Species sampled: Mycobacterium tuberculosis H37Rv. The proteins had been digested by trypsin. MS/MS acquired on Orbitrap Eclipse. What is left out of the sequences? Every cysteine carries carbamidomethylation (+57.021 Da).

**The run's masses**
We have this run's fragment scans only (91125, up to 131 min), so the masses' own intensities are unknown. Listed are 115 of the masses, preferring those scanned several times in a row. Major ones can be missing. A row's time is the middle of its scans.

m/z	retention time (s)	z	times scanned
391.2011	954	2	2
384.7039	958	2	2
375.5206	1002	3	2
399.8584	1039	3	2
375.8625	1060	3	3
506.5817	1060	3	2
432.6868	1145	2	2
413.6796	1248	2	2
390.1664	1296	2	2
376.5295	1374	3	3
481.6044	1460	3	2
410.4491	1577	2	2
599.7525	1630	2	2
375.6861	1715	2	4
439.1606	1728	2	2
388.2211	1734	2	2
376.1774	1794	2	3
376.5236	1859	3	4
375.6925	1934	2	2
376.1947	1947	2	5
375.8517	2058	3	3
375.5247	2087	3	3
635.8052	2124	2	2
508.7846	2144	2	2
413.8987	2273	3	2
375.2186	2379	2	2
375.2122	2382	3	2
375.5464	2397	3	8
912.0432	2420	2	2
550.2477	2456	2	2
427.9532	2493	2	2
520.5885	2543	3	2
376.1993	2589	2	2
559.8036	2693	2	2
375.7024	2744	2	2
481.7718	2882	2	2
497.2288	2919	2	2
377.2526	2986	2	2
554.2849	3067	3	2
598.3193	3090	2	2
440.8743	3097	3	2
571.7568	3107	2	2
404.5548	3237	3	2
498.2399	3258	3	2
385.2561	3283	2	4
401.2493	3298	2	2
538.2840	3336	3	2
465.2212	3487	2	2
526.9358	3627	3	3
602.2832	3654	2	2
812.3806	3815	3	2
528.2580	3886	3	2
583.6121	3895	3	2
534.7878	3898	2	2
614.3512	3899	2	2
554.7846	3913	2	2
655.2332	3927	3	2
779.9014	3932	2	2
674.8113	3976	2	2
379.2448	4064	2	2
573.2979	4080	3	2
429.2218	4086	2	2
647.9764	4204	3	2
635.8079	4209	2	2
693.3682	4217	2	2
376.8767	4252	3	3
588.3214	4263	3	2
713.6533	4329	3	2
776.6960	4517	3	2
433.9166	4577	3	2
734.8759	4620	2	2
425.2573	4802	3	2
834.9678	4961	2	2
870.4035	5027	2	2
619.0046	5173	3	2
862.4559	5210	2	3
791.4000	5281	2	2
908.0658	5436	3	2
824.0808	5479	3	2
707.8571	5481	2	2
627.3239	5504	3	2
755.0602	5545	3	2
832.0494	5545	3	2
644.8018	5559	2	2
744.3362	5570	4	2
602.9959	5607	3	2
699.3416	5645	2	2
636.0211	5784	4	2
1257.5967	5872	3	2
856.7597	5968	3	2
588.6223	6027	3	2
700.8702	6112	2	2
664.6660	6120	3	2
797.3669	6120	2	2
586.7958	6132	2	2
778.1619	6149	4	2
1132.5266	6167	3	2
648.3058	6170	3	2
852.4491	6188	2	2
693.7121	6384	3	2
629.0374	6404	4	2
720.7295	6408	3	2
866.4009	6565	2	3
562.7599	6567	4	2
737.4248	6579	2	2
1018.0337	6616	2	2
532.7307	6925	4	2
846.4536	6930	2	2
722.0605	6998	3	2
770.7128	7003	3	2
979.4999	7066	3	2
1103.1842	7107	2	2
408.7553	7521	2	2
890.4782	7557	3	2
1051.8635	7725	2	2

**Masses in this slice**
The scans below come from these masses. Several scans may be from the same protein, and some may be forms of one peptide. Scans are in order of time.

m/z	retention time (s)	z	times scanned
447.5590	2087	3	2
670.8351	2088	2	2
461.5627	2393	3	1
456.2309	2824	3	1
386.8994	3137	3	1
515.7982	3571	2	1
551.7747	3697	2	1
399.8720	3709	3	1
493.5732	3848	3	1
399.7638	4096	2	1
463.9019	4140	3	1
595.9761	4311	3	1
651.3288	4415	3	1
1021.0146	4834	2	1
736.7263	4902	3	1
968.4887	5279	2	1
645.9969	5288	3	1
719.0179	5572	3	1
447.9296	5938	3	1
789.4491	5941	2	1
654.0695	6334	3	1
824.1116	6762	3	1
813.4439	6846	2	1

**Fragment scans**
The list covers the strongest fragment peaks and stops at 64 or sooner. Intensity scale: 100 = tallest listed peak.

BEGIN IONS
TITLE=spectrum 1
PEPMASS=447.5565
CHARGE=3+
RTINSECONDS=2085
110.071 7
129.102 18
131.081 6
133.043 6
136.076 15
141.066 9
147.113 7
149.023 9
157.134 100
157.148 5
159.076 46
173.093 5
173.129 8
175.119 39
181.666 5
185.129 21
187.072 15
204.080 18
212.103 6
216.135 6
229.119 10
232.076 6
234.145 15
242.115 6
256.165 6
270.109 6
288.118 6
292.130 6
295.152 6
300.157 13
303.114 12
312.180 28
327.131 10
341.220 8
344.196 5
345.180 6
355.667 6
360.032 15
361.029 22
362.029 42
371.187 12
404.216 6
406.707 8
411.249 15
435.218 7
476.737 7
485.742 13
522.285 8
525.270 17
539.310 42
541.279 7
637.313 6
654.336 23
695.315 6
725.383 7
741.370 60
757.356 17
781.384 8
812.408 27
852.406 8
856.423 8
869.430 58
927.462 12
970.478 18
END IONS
Possible sequences:
1) ALDATGASDQVHR [almost certain]
Labelled peaks: {"a2": 157.134, "y6": 741.370, "y8": 869.430, "int. TG": 159.076, "y4": 539.310, "y1": 175.119, "y2": 312.180, "y7": 812.408, "y5": 654.336, "b2": 185.129, "y9": 970.478, "y3": 411.249, "int. DA": 187.072, "y9²⁺": 485.742, "b3": 300.157, "y6²⁺": 371.187, "int. LD": 229.119, "int. TG-H2O": 141.066, "y7²⁺": 406.707, "y4-NH3": 522.285, "y8-NH3": 852.406, "y8²⁺": 435.218, "immonium H": 110.071, "y9-H2O²⁺": 476.737, "int. TG-CO": 131.081, "y2-NH3": 295.152, "y5-NH3": 637.313, "int. AT": 173.093}

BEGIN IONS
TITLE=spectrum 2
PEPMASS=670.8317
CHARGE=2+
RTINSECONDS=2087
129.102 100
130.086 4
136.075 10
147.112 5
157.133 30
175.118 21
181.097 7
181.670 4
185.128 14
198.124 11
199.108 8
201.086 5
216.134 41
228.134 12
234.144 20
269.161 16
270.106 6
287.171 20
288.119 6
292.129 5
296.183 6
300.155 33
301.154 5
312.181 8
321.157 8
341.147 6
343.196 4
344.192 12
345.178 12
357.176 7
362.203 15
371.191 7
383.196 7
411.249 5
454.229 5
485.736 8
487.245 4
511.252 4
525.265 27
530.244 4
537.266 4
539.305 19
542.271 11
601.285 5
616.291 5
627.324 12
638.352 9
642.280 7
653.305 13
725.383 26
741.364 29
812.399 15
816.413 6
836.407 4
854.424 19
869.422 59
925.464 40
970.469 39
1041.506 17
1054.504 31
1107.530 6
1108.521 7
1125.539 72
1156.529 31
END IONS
Same neutral mass as scan 1, in a different charge state and at about the same time. The peaks in common include that scan's y2, y3, y4, y6, y7, y8, y9 and y9²⁺.
Possible sequences:
1) ALDATGASDQVHR [almost certain]
Labelled peaks: {"y8": 869.422, "y9": 970.469, "b3": 300.155, "y11": 1156.529, "a2": 157.133, "y6": 741.364, "y1": 175.118, "y4": 539.305, "y10": 1041.506, "y7": 812.399, "b2": 185.128, "y9²⁺": 485.736, "y2": 312.181, "b4": 371.191, "int. DAT": 288.119, "int. DAT-H2O": 270.106, "y3": 411.249, "b5-H2O": 454.229, "b6-H2O": 511.252, "a4": 343.196}
Probably co-isolated: SKAEAESLYQSK, charge 2, m/z 670.84; its peaks: y1 147.112, b2 216.134, y2 234.144, b3 287.171, y3 362.203, y4 525.265, b6 616.291, y5 638.352, y6 725.383, b8 816.413, y7 854.424, y8 925.464, y9 1054.504, b10 1107.530, y10 1125.539

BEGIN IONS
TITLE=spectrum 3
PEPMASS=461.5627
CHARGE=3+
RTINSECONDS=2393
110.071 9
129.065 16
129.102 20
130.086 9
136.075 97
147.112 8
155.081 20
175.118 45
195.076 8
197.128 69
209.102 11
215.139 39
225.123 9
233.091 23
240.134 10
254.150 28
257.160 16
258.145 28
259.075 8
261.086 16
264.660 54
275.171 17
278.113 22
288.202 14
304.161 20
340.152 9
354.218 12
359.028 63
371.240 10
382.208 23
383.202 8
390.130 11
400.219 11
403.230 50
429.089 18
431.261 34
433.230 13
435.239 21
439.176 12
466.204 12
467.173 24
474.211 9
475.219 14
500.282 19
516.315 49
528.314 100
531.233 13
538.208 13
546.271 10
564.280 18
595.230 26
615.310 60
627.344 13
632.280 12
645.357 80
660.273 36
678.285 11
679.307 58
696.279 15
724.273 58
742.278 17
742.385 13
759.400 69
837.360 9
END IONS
Possible sequences:
1) EM[Oxidation]AHAGELPGVQK [highly likely]
Labelled peaks: {"y5": 528.314, "b7-H2O": 724.273, "y5²⁺": 264.660, "y4": 431.261, "y2-NH3": 258.145, "int. PGV": 254.150, "b6-H2O": 595.230, "b4-H2O": 467.173, "int. PGVQ": 382.208, "y1-H2O": 129.102, "b7": 742.278, "y2": 275.171, "y2-H2O": 257.160, "b5-H2O": 538.208, "b7-CH4SO": 678.285, "y1-NH3": 130.086, "immonium H": 110.071, "b8-H2O": 837.360, "y1": 147.112, "b2-H2O": 259.075}
Probably co-isolated: YNELVER, charge 2, m/z 461.73; its peaks: y1 175.118, b2 278.113, y2 304.161, y3 403.230, y4 516.315, y5 645.357, y6 759.400

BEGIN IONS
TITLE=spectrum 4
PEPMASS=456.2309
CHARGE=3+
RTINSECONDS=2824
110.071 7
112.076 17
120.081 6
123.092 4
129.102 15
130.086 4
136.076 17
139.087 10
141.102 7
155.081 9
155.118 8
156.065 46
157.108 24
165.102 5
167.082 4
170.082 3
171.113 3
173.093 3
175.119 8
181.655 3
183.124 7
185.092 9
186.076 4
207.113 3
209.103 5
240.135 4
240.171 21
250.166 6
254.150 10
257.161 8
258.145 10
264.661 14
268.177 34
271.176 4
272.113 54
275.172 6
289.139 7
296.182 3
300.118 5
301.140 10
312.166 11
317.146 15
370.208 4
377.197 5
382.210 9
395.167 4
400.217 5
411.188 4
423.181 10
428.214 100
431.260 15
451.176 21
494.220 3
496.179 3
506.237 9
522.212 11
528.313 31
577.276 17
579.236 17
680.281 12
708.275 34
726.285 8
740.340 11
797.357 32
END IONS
Compared with scan 3, this peptide measures about 16.00 Da lighter. Recurring here: scan 3's y2, y4, y5 and y5²⁺. Shifted by that mass: scan 3's b7 to 726.285.
Possible sequences:
1) EMAHAGELPGVQK [highly likely]
Labelled peaks: {"b7-H2O": 708.275, "y5": 528.313, "b4-H2O": 451.176, "b6-H2O": 579.236, "y1-H2O": 129.102, "y4": 431.260, "y5²⁺": 264.661, "b5-H2O": 522.212, "y2-NH3": 258.145, "int. PGV": 254.150, "int. PGVQ": 382.210, "y2-H2O": 257.161, "b7": 726.285, "immonium H": 110.071, "y2": 275.172, "y1-NH3": 130.086, "int. HAGE": 395.167}
Probably co-isolated: IGYAEAMR, charge 2, m/z 455.73; its peaks: b2 171.113, y1 175.119, y3 377.197, y4 506.237, y5 577.276, y6 740.340, y7 797.357

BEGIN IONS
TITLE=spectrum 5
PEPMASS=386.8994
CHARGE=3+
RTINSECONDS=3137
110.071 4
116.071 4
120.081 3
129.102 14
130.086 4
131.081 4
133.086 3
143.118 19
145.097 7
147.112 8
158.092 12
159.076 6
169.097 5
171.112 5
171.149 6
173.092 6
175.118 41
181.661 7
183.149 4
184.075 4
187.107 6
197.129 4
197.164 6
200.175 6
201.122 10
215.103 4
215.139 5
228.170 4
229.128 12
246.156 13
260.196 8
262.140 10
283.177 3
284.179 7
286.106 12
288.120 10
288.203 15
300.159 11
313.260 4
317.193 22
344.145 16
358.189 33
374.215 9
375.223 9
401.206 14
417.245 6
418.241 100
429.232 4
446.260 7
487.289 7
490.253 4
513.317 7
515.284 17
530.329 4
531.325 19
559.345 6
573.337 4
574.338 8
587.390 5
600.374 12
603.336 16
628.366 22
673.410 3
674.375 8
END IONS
Possible sequences:
1) KVSAELITAAR [almost certain]
Labelled peaks: {"y4": 418.241, "y1": 175.118, "b6": 628.366, "y3": 317.193, "y5": 531.325, "b5": 515.284, "y2": 246.156, "y2-NH3": 229.128, "a6": 600.374, "y1-NH3": 158.092, "int. SAE": 288.120, "int. TA-CO": 145.097, "a5": 487.289, "y5-H2O": 513.317, "int. TA": 173.092, "int. VS": 187.107, "a2": 200.175, "int. SA": 159.076, "int. IT": 215.139, "int. VS-H2O": 169.097, "int. SA-CO": 131.081, "int. IT-H2O": 197.129, "b2": 228.170}

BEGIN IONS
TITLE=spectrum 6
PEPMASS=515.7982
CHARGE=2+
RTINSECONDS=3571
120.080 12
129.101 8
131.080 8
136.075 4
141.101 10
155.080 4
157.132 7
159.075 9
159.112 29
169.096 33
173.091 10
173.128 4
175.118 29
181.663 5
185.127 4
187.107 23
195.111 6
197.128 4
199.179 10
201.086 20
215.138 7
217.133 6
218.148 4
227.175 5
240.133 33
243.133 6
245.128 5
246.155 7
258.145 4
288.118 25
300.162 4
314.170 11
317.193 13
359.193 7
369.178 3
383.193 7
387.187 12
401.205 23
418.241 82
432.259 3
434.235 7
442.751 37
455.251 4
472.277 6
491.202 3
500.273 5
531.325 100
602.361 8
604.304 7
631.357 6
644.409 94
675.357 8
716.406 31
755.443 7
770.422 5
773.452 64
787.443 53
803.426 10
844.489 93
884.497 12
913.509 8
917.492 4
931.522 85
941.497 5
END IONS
Relative to scan 5, the neutral mass is about 128.09 Da lighter. The peaks in common include that scan's y1, y2, y3, y4 and y5. Shifted by that mass: scan 5's b5 to 387.187 (b4 here), b6 to 500.273 (b5 here).
Possible sequences:
1) VSAELITAAR [almost certain]
Labelled peaks: {"y5": 531.325, "y6": 644.409, "y8": 844.489, "y9": 931.522, "y4": 418.241, "y7": 773.452, "b3-H2O": 240.133, "b2-H2O": 169.096, "y1": 175.118, "a2": 159.112, "int. SAE": 288.118, "b2": 187.107, "int. SAEL": 401.205, "int. AE": 201.086, "y3": 317.193, "b4": 387.187, "int. AEL": 314.170, "int. TA": 173.091, "int. LI-CO": 199.179, "int. SA": 159.075, "y9-H2O": 913.509, "int. SA-CO": 131.080, "a4": 359.193, "y2": 246.155, "int. IT": 215.138, "y7-H2O": 755.443, "a5": 472.277, "int. EL": 243.133, "b5": 500.273, "int. LI": 227.175, "int. IT-H2O": 197.128, "int. TA-H2O": 155.080, "b3": 258.145, "b4-H2O": 369.178}

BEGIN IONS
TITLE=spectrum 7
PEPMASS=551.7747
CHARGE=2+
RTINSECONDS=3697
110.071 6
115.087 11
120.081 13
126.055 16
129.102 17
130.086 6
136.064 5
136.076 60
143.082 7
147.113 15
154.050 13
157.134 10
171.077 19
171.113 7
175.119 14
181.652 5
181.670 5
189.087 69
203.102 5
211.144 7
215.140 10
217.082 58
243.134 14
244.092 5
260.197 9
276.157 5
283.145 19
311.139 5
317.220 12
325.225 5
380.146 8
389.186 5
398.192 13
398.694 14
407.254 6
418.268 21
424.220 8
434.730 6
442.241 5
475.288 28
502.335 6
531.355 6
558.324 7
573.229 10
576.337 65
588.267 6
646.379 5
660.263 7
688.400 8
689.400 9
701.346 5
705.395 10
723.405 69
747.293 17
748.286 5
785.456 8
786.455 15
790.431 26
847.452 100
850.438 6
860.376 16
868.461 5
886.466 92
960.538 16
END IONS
Possible sequences:
1) SEYFTGTGLK [almost certain]
Labelled peaks: {"y8": 886.466, "a2": 189.087, "y7": 723.405, "y6": 576.337, "immonium Y": 136.076, "b2": 217.082, "y5": 475.288, "y4": 418.268, "int. YF-CO": 283.145, "y1-H2O": 129.102, "y1": 147.113, "immonium F": 120.081, "y3": 317.220, "y7-H2O": 705.395, "y2": 260.197, "b3": 380.146, "y6-H2O": 558.324, "int. GL": 171.113, "y1-NH3": 130.086, "y8-H2O²⁺": 434.730, "y8-H2O": 868.461, "int. YF": 311.139}
Probably co-isolated: RLDGHTDAPADLLTR, charge 3, m/z 550.96; its peaks: y1 175.119, b4 442.241, y4 502.335, y6 688.400, y7 785.456

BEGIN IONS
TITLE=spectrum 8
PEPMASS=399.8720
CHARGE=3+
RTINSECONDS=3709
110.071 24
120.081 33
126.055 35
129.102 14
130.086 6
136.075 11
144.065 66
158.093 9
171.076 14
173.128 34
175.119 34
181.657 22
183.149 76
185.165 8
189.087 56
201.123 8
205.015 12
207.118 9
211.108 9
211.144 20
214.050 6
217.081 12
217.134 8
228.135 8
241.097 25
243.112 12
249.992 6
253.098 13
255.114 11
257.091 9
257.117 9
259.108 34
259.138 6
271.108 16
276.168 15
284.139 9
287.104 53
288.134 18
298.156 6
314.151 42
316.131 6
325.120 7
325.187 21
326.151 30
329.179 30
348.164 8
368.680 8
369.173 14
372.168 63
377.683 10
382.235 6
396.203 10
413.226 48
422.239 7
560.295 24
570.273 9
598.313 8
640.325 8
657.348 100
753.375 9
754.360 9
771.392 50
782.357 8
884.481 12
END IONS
Possible sequences:
1) DTPINPFHTR [almost certain]
Labelled peaks: {"y5": 657.348, "a2": 189.087, "y6": 771.392, "y3": 413.226, "y1": 175.119, "immonium F": 120.081, "y5²⁺": 329.179, "y4": 560.295, "immonium H": 110.071, "int. PIN": 325.187, "y2": 276.168, "b2": 217.081, "y7": 884.481, "y3-NH3": 396.203, "y6-NH3²⁺": 377.683, "y6-NH3": 754.360, "y3²⁺": 207.118, "y1-NH3": 158.093, "y6-H2O": 753.375, "y5-NH3": 640.325, "int. PINP": 422.239, "y2-NH3": 259.138}

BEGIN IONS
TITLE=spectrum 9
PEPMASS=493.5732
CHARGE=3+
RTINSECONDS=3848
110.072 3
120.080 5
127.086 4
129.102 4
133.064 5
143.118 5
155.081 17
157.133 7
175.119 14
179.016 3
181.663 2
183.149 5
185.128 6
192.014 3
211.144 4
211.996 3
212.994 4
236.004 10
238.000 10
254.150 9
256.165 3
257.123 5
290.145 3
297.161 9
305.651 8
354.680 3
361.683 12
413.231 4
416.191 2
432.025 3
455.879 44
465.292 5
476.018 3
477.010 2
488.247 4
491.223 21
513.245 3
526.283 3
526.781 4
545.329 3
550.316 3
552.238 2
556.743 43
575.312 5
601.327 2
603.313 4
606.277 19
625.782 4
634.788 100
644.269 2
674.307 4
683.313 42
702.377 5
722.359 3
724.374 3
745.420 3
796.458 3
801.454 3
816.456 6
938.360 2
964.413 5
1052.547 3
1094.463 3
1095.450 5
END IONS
Possible sequences:
1) IPGVMGSDEFRDR [almost certain]
Labelled peaks: {"y11²⁺": 634.788, "y12³⁺": 455.879, "y9²⁺": 556.743, "y12²⁺": 683.313, "y8²⁺": 491.223, "y10²⁺": 606.277, "int. PG": 155.081, "y1": 175.119, "y5²⁺": 361.683, "int. PGV": 254.150, "y4²⁺": 297.161, "y8-NH3": 964.413, "y9-NH3": 1095.450, "immonium F": 120.080, "a2": 183.149, "int. PG-CO": 127.086, "b2": 211.144, "y12-H2O²⁺": 674.307, "y11-H2O²⁺": 625.782, "y2": 290.145, "y9-H2O": 1094.463, "y5": 722.359}

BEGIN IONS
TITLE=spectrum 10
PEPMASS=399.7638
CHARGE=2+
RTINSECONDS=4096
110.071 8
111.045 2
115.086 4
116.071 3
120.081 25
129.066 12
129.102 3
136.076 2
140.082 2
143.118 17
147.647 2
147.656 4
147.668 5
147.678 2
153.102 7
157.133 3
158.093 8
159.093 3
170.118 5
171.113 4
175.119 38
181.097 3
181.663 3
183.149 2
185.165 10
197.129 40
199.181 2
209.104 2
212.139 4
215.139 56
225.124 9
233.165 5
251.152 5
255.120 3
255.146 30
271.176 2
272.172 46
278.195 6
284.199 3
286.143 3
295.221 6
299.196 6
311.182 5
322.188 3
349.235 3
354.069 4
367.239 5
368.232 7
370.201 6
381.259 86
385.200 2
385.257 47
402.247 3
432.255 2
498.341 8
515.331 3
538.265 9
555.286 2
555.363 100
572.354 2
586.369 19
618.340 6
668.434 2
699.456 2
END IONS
Possible sequences:
1) VIAINLR [more likely than not]
2) VLAVLQR [less likely]
Different peptides fit this precursor.
Labelled peaks under the best match: {"y1": 175.119, "y5": 586.369, "a2": 185.165, "y1-NH3": 158.093, "y4": 515.331, "y3": 402.247, "b3": 284.199, "y2-NH3": 271.176, "y6": 699.456}

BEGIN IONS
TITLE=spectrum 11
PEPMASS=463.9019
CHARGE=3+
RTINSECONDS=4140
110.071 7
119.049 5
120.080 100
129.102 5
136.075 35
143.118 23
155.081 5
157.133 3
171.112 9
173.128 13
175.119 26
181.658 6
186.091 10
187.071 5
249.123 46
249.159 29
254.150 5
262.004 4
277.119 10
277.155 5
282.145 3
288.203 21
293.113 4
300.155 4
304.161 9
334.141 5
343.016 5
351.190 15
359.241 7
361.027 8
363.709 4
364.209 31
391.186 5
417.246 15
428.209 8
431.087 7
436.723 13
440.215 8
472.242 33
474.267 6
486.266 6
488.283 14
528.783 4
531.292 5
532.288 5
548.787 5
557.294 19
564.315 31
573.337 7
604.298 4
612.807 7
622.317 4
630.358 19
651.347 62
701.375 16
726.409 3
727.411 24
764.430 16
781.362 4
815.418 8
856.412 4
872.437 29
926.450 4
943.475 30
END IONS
Possible sequences:
1) FEGLAGNHFIER [almost certain]
Labelled peaks: {"immonium F": 120.080, "a2": 249.123, "y8²⁺": 472.242, "y4": 564.315, "y8": 943.475, "y7": 872.437, "y1": 175.119, "int. GL-CO": 143.118, "y10²⁺": 557.294, "y5": 701.375, "y5²⁺": 351.190, "y3": 417.246, "y7²⁺": 436.723, "b2": 277.119, "int. GL": 171.112, "y2": 304.161, "y6": 815.418, "y7-NH3²⁺": 428.209, "immonium H": 110.071, "y11-H2O²⁺": 612.807, "b3": 334.141, "int. EG": 187.071, "y8-NH3": 926.450, "int. EGL": 300.155, "y9²⁺": 528.783, "int. EGL-H2O": 282.145}
Probably co-isolated: YLYEIAR, charge 2, m/z 464.25; its peaks: b2 277.155, y3 359.241, y4 488.283, y5 651.347, y6 764.430

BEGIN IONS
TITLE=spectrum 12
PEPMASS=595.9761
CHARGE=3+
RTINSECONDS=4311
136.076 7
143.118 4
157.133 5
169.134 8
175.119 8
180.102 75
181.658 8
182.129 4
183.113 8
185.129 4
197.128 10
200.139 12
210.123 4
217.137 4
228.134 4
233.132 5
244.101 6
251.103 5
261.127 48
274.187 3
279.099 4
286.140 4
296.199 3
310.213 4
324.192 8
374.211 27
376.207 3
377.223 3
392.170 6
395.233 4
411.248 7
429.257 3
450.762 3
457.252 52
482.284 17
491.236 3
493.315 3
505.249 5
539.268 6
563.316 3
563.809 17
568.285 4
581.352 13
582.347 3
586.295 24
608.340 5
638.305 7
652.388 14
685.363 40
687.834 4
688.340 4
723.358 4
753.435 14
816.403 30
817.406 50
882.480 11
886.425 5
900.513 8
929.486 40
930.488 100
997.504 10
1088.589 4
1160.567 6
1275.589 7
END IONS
Possible sequences:
1) QVIAVDYDETAVAHVR [almost certain]
Labelled peaks: {"y4": 482.284, "y7": 753.435, "y6": 652.388, "y5": 581.352, "a2": 200.139, "y8": 882.480, "y9": 997.504, "y1": 175.119, "b3-NH3": 324.192, "y11": 1275.589, "immonium Y": 136.076, "y11²⁺": 638.305, "y3": 411.248, "y10": 1160.567, "y4-NH3²⁺": 233.132, "b6-H2O": 608.340, "b8-H2O": 886.425, "y12²⁺ iso1": 688.340, "y12²⁺": 687.834, "y13²⁺": 723.358, "b2-H2O": 210.123, "int. AVD": 286.140, "b2": 228.134, "b4-NH3": 395.233, "b5-H2O": 493.315, "y7²⁺": 377.223, "y2": 274.187}
Probably co-isolated: LM[Oxidation]LMVEPGAGR, charge 2, m/z 595.31; its peaks: b2 261.127, b3 374.211, y5 457.252, b4 505.249, y6 586.295, y7 685.363, y8 816.403, y9 929.486

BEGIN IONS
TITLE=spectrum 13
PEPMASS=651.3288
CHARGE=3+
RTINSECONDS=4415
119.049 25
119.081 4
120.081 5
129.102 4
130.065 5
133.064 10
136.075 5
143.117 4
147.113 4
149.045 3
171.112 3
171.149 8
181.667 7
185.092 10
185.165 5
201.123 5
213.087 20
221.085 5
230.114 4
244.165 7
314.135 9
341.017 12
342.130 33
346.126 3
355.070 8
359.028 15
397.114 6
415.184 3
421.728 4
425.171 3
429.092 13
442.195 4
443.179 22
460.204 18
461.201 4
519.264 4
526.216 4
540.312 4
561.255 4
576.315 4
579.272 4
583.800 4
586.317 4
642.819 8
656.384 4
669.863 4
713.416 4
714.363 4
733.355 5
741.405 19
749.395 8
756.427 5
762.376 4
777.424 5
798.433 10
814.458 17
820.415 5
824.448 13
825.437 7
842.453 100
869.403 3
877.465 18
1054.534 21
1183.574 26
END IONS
Possible sequences:
1) TTEPGYLSPSVAVATSM[Oxidation]PK [highly likely]
Labelled peaks: {"b2-H2O": 185.092, "b3-H2O": 314.135, "y7": 749.395, "y2": 244.165, "y8-CH4SO": 756.427, "immonium Y": 136.075, "y8": 820.415, "y6-CH4SO": 586.317, "b7": 762.376, "y5": 579.272, "y1": 147.113, "y1-H2O": 129.102, "y4-NH3": 461.201}

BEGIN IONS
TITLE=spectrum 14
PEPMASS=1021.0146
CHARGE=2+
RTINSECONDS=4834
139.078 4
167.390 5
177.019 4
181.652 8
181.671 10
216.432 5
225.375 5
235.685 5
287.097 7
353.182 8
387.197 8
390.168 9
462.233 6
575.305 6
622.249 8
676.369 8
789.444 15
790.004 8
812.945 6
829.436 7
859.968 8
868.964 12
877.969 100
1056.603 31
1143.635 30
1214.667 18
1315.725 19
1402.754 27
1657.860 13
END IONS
Possible sequences:
1) GDNPPSASTASPAVLTLTGER [almost certain]
Labelled peaks: {"y18²⁺": 877.969, "y10": 1056.603, "y11": 1143.635, "y14": 1402.754, "y13": 1315.725, "y12": 1214.667, "y7": 789.444, "y17": 1657.860, "y18-H2O²⁺": 868.964, "int. PPSA": 353.182, "y6": 676.369, "b7-NH3": 622.249, "b3": 287.097, "y17²⁺": 829.436, "y4": 462.233, "y5": 575.305}

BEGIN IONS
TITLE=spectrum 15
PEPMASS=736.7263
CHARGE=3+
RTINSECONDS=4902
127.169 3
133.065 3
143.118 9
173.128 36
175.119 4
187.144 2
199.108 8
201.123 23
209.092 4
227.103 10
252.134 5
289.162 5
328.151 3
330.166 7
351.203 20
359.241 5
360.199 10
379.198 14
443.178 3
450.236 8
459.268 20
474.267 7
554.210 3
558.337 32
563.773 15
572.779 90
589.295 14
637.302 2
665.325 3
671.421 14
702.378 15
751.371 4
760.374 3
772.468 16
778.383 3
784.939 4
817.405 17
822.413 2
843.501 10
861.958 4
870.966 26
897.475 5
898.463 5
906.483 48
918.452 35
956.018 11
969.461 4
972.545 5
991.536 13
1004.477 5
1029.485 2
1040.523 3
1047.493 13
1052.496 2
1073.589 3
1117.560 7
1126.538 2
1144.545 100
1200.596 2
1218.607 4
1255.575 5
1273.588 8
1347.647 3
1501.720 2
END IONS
Possible sequences:
1) EPAVAGDRPELTEATIVVAGGR [almost certain]
Labelled peaks: {"y18²⁺": 906.483, "y6": 558.337, "y17²⁺": 870.966, "y5": 459.268, "b16-NH3²⁺": 817.405, "y8": 772.468, "b4-H2O": 379.198, "y7": 671.421, "y20²⁺": 991.536, "y19²⁺": 956.018, "b2": 227.103, "y4": 360.199, "y9": 843.501, "a2": 199.108, "b5-H2O": 450.236, "b11-H2O": 1117.560, "b10-H2O": 1004.477, "y18-H2O²⁺": 897.475, "y3": 289.162, "y10": 972.545, "y15²⁺": 784.939, "b12-H2O": 1218.607, "y1": 175.119, "b2-H2O": 209.092, "y17-H2O²⁺": 861.958, "b13-H2O": 1347.647, "b15-H2O²⁺": 760.374, "y11": 1073.589, "b8-H2O": 778.383}

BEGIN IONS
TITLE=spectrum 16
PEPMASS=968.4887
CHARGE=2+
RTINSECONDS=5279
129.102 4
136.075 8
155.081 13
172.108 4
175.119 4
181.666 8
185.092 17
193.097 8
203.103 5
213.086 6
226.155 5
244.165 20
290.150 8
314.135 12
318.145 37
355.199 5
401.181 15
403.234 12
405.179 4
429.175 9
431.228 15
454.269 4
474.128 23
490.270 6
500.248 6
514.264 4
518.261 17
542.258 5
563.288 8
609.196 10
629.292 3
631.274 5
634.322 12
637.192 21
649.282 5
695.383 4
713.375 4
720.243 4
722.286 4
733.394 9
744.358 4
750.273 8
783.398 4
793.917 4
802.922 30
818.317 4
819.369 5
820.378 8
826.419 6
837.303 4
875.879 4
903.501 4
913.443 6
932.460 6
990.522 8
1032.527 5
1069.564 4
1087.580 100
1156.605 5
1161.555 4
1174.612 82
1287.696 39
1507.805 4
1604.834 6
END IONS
Possible sequences:
1) TTEPGYLSPSVAVATSMPK [almost certain]
Labelled peaks: {"y11": 1087.580, "y12": 1174.612, "y13": 1287.696, "int. PGY": 318.145, "y16²⁺": 802.922, "y2": 244.165, "int. PGYLS": 518.261, "b2-H2O": 185.092, "int. PGYL": 431.228, "int. PG": 155.081, "b3-H2O": 314.135, "y6": 634.322, "y7": 733.394, "immonium Y": 136.075, "y5": 563.288, "y10": 990.522, "y16": 1604.834, "b6": 649.282, "y12-H2O": 1156.605, "b2": 203.103, "b6-H2O": 631.274, "y2-H2O": 226.155, "int. PSVA": 355.199, "int. PSVAV": 454.269, "y16-H2O²⁺": 793.917, "y11-H2O": 1069.564, "b7-H2O": 744.358, "y9": 903.501, "y1-H2O": 129.102}

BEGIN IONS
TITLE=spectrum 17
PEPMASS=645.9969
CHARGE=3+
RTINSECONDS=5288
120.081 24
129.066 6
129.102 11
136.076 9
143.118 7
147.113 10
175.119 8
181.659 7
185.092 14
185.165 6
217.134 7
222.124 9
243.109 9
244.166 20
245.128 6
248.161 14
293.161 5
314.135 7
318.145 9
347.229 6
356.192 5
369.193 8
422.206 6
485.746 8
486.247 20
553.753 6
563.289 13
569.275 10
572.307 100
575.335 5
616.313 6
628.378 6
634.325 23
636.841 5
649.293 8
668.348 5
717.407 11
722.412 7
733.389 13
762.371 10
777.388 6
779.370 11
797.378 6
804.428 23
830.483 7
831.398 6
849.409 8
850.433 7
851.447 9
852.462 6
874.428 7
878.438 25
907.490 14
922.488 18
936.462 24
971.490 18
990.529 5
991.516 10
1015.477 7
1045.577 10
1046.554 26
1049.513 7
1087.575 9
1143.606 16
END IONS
Same neutral mass as scan 16, in a different charge state and at about the same time. Recurring here: that scan's b6, y2, y5, y6, y7, y10 and y11.
Possible sequences:
1) TTEPGYLSPSVAVATSMPK [almost certain]
Labelled peaks: {"y6": 634.325, "y8": 804.428, "y2": 244.166, "b2-H2O": 185.092, "y7": 733.389, "y5": 563.289, "y1-H2O": 129.102, "b7": 762.371, "y1": 147.113, "y11": 1087.575, "immonium Y": 136.076, "int. PGY": 318.145, "b6": 649.293, "b8": 849.409, "b3-H2O": 314.135, "b10-H2O": 1015.477, "b8-H2O": 831.398, "y6-H2O": 616.313, "y10": 990.529}

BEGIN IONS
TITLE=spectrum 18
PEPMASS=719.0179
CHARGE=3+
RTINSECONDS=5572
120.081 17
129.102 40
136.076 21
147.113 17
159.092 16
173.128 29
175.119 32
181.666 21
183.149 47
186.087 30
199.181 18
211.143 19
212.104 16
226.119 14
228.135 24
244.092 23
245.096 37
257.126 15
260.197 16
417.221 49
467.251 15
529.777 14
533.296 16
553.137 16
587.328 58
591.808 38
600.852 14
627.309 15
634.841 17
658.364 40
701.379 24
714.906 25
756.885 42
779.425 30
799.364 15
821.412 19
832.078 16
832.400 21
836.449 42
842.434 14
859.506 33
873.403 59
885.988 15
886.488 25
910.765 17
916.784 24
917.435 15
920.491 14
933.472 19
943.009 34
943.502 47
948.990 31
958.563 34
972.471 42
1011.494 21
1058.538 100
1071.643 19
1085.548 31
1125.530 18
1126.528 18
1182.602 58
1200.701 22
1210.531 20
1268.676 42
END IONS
Possible sequences:
1) VGENGWPM[Oxidation]PLPDDLKDDLK [highly likely]
Labelled peaks: {"y9": 1058.538, "y13²⁺": 756.885, "y11": 1268.676, "a2": 129.102, "y11²⁺": 634.841, "y1": 147.113, "immonium W": 159.092, "y2": 260.197, "y9²⁺": 529.777}
Probably co-isolated: ANAPLVSFDETFK, charge 2, m/z 719.86; its peaks: b2 186.087, b3 257.126, y7 873.403, y8 972.471, y9 1085.548, y10 1182.602

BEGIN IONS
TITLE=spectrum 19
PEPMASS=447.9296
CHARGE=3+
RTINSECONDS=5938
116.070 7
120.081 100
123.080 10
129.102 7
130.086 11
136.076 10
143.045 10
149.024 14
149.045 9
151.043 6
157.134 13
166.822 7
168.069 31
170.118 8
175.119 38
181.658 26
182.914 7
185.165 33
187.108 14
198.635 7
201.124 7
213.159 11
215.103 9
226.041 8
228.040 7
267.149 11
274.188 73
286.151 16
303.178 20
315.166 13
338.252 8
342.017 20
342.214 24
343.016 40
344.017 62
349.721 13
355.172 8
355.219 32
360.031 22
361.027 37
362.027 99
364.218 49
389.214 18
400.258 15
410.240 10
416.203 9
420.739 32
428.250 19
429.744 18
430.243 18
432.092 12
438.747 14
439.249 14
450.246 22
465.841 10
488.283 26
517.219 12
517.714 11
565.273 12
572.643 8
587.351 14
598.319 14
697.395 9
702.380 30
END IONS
Possible sequences:
1) IGSGLLVDVVDVR [almost certain]
Labelled peaks: {"y2": 274.188, "y1": 175.119, "y6": 702.380, "y4": 488.283, "b5": 428.250, "y3": 389.214, "a5": 400.258, "y5": 587.351, "b4": 315.166, "b5-H2O": 410.240}

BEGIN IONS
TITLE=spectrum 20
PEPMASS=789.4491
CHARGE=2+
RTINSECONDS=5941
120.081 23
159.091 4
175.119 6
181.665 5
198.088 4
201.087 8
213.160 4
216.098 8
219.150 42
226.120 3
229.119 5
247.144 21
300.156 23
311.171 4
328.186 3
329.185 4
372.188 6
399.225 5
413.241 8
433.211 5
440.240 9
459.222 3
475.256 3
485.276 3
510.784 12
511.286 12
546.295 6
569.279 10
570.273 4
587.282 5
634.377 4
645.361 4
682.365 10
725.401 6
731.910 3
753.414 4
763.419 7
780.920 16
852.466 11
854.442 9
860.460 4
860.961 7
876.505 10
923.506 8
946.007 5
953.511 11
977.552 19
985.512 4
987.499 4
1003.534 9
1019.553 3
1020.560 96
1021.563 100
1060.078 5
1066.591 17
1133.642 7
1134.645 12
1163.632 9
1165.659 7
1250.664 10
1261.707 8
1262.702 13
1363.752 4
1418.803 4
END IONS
Possible sequences:
1) AEVLVLVEHAEGALK [almost certain]
Labelled peaks: {"b3": 300.156, "y10": 1066.591, "y9": 953.511, "y8": 854.442, "b2": 201.087, "b4": 413.241, "y11": 1165.659, "y7": 725.401}
Probably co-isolated: FVLDAVSQSGVQIPAGIIEHQR, charge 3, m/z 788.76; its peaks: y1 175.119, b2 247.144, y3 440.240, b4 475.256, b5 546.295, y4 569.279, b6 645.361, y5 682.365, y7 852.466, y8 923.506, y9 1020.560, y10 1133.642, y11 1261.707

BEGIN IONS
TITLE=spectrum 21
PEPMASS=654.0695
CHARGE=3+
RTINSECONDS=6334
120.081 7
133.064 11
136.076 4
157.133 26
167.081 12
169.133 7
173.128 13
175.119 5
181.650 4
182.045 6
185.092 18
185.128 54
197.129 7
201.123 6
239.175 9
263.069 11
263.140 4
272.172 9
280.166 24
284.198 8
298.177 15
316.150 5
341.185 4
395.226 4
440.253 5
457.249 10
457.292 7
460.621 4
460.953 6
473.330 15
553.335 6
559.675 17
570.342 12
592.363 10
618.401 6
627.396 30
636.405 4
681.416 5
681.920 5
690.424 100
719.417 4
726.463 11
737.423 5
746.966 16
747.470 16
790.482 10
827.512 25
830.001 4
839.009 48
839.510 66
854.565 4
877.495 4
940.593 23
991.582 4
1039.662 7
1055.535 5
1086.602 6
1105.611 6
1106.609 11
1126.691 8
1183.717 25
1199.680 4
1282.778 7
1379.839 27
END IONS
Possible sequences:
1) LAVPSLPVGSVLTVGLGKPR [almost certain]
Labelled peaks: {"y14²⁺": 690.424, "y17²⁺ iso1": 839.510, "b2": 185.128, "y17²⁺": 839.009, "y6": 627.396, "y14": 1379.839, "a2": 157.133, "y8": 827.512, "y12": 1183.717, "int. PSL-H2O": 280.166, "y9": 940.593, "int. PS": 185.092, "y17³⁺": 559.675, "y15²⁺ iso1": 747.470, "y15²⁺": 746.966, "int. PSL": 298.177, "int. SL-CO": 173.128, "int. PS-H2O": 167.081, "y7": 726.463, "y16²⁺": 790.482, "y12²⁺": 592.363, "y2": 272.172, "b3": 284.198, "y11": 1126.691, "y13": 1282.778, "y4": 457.292, "int. VP": 197.129, "y10": 1039.662, "int. VP-CO": 169.133, "int. PVGSVL": 553.335, "int. SL": 201.123, "y14-H2O²⁺ iso1": 681.920, "y14-H2O²⁺": 681.416, "int. PVGSV": 440.253, "y1": 175.119, "int. PVGS": 341.185, "y17-H2O²⁺": 830.001}

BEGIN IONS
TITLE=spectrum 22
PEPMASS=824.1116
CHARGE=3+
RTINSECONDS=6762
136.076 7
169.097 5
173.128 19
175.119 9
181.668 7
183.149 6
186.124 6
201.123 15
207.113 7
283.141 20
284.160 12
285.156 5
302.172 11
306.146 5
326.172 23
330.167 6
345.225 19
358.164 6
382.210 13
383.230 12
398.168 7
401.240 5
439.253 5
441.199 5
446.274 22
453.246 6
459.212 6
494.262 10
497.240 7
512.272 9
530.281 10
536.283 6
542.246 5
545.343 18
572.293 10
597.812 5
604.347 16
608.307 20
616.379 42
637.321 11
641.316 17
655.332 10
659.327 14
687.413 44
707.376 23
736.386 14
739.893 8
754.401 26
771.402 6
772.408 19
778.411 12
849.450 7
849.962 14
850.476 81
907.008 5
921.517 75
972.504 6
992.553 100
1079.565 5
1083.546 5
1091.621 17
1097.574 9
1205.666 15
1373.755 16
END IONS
Possible sequences:
1) TVTVEELPIDPANVAAYAAVTGLR [almost certain]
Labelled peaks: {"y10": 992.553, "y8": 850.476, "y9": 921.517, "y7": 687.413, "y6": 616.379, "b7-H2O": 754.401, "int. PID": 326.172, "y4": 446.274, "int. PIDPAN": 608.307, "int. PAN": 283.141, "a2": 173.128, "b7": 772.408, "y3": 345.225, "y5": 545.343, "y11": 1091.621, "b6-H2O": 641.316, "y14": 1373.755, "y12": 1205.666, "b2": 201.123, "y17²⁺": 849.962, "b6": 659.327, "y15-NH3²⁺": 736.386, "int. PANV": 382.210, "b3-H2O": 284.160, "b4-H2O": 383.230, "b3": 302.172, "int. PIDPA": 494.262, "b5": 530.281, "y1": 175.119, "b5-H2O": 512.272, "b10": 1097.574, "int. DPAN": 398.168, "immonium Y": 136.076, "int. TVEE": 459.212, "int. PANVA": 453.246, "int. VEE": 358.164, "int. TVE": 330.167, "b4": 401.240, "int. ANV": 285.156, "int. PA": 169.097, "int. LPID": 439.253, "int. AAY": 306.146, "b10-H2O": 1079.565}

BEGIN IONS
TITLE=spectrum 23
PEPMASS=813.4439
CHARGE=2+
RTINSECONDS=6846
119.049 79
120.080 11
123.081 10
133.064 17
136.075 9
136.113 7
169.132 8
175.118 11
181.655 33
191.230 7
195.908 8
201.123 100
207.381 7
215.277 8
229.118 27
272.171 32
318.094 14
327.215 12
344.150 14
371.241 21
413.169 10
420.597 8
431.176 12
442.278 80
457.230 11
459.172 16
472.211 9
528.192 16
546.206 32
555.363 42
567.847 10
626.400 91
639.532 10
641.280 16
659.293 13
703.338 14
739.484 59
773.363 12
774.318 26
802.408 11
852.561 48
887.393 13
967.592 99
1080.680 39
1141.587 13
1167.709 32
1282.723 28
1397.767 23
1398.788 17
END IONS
Possible sequences:
1) DIDDSLDLIAIAVRP [almost certain]
Labelled peaks: {"a2": 201.123, "y9": 967.592, "y6": 626.400, "y4": 442.278, "y7": 739.484, "y8": 852.561, "y5": 555.363, "y10": 1080.680, "y2": 272.171, "y11": 1167.709, "b5": 546.206, "b2": 229.118, "b7": 774.318, "y13": 1397.767, "y3": 371.241, "b4": 459.172, "b6-H2O": 641.280, "b5-H2O": 528.192, "b3": 344.150, "int. DDS": 318.094, "b8": 887.393, "b6": 659.293, "int. AVR": 327.215, "a4": 431.176}

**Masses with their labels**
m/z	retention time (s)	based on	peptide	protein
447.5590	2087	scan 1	ALDATGASDQVHR	pepA
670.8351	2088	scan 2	ALDATGASDQVHR	pepA
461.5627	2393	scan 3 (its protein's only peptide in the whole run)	EM[Oxidation]AHAGELPGVQK	rpsZ (rests on one peptide)
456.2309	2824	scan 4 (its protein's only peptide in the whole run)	EMAHAGELPGVQK	rpsZ (rests on one peptide)
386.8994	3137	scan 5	KVSAELITAAR	etfA
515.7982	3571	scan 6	VSAELITAAR	etfA
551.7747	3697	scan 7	SEYFTGTGLK	1-acylglycerol-3-phosphate O-acyltransferase (O53516)
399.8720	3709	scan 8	DTPINPFHTR	Rv3030
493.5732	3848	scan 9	IPGVMGSDEFRDR	pepA
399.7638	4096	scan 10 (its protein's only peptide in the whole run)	VIAINLR (uncertain)	Probable short-chain type dehydrogenase/reductase (I6XZC4), if the peptide is right (rests on one peptide)
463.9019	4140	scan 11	FEGLAGNHFIER	1-acylglycerol-3-phosphate O-acyltransferase (O53516)
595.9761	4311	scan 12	QVIAVDYDETAVAHVR	Rv3030
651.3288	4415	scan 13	TTEPGYLSPSVAVATSM[Oxidation]PK	pepA
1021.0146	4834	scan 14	GDNPPSASTASPAVLTLTGER	Rv3030
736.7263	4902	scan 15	EPAVAGDRPELTEATIVVAGGR	etfA
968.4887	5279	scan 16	TTEPGYLSPSVAVATSMPK	pepA
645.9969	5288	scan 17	TTEPGYLSPSVAVATSMPK	pepA
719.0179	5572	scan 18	VGENGWPM[Oxidation]PLPDDLKDDLK	pepA
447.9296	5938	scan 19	IGSGLLVDVVDVR	etfA
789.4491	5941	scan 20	AEVLVLVEHAEGALK	etfA
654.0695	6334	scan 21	LAVPSLPVGSVLTVGLGKPR	pepA
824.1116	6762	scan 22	TVTVEELPIDPANVAAYAAVTGLR	htdX
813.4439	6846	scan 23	DIDDSLDLIAIAVRP	Rv3030

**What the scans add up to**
- Scans 1, 2, 9, 13, 16, 17, 18 and 21: 5 peptides of Probable cytosol aminopeptidase (pepA, P9WHT3). These scans cover residues 2-20, 66-98, 401-413 and 421-439 of its 515 residues.
- Scans 5, 6, 15, 19 and 20: 5 peptides of Electron transfer flavoprotein subunit alpha (etfA, P9WNG9). These scans cover residues 2-27, 109-121 and 185-206 of its 318 residues.
- Scans 7 and 11: 2 peptides of 1-acylglycerol-3-phosphate O-acyltransferase (Rv2182c, O53516). These scans cover residues 64-73 and 183-194 of its 247 residues.
- Scans 8, 12, 14 and 23: 4 peptides of Probable S-adenosylmethionine-dependent methyltransferase Rv3030 (Rv3030, P9WJZ1). These scans cover residues 14-34, 85-100, 170-179 and 260-274 of its 274 residues.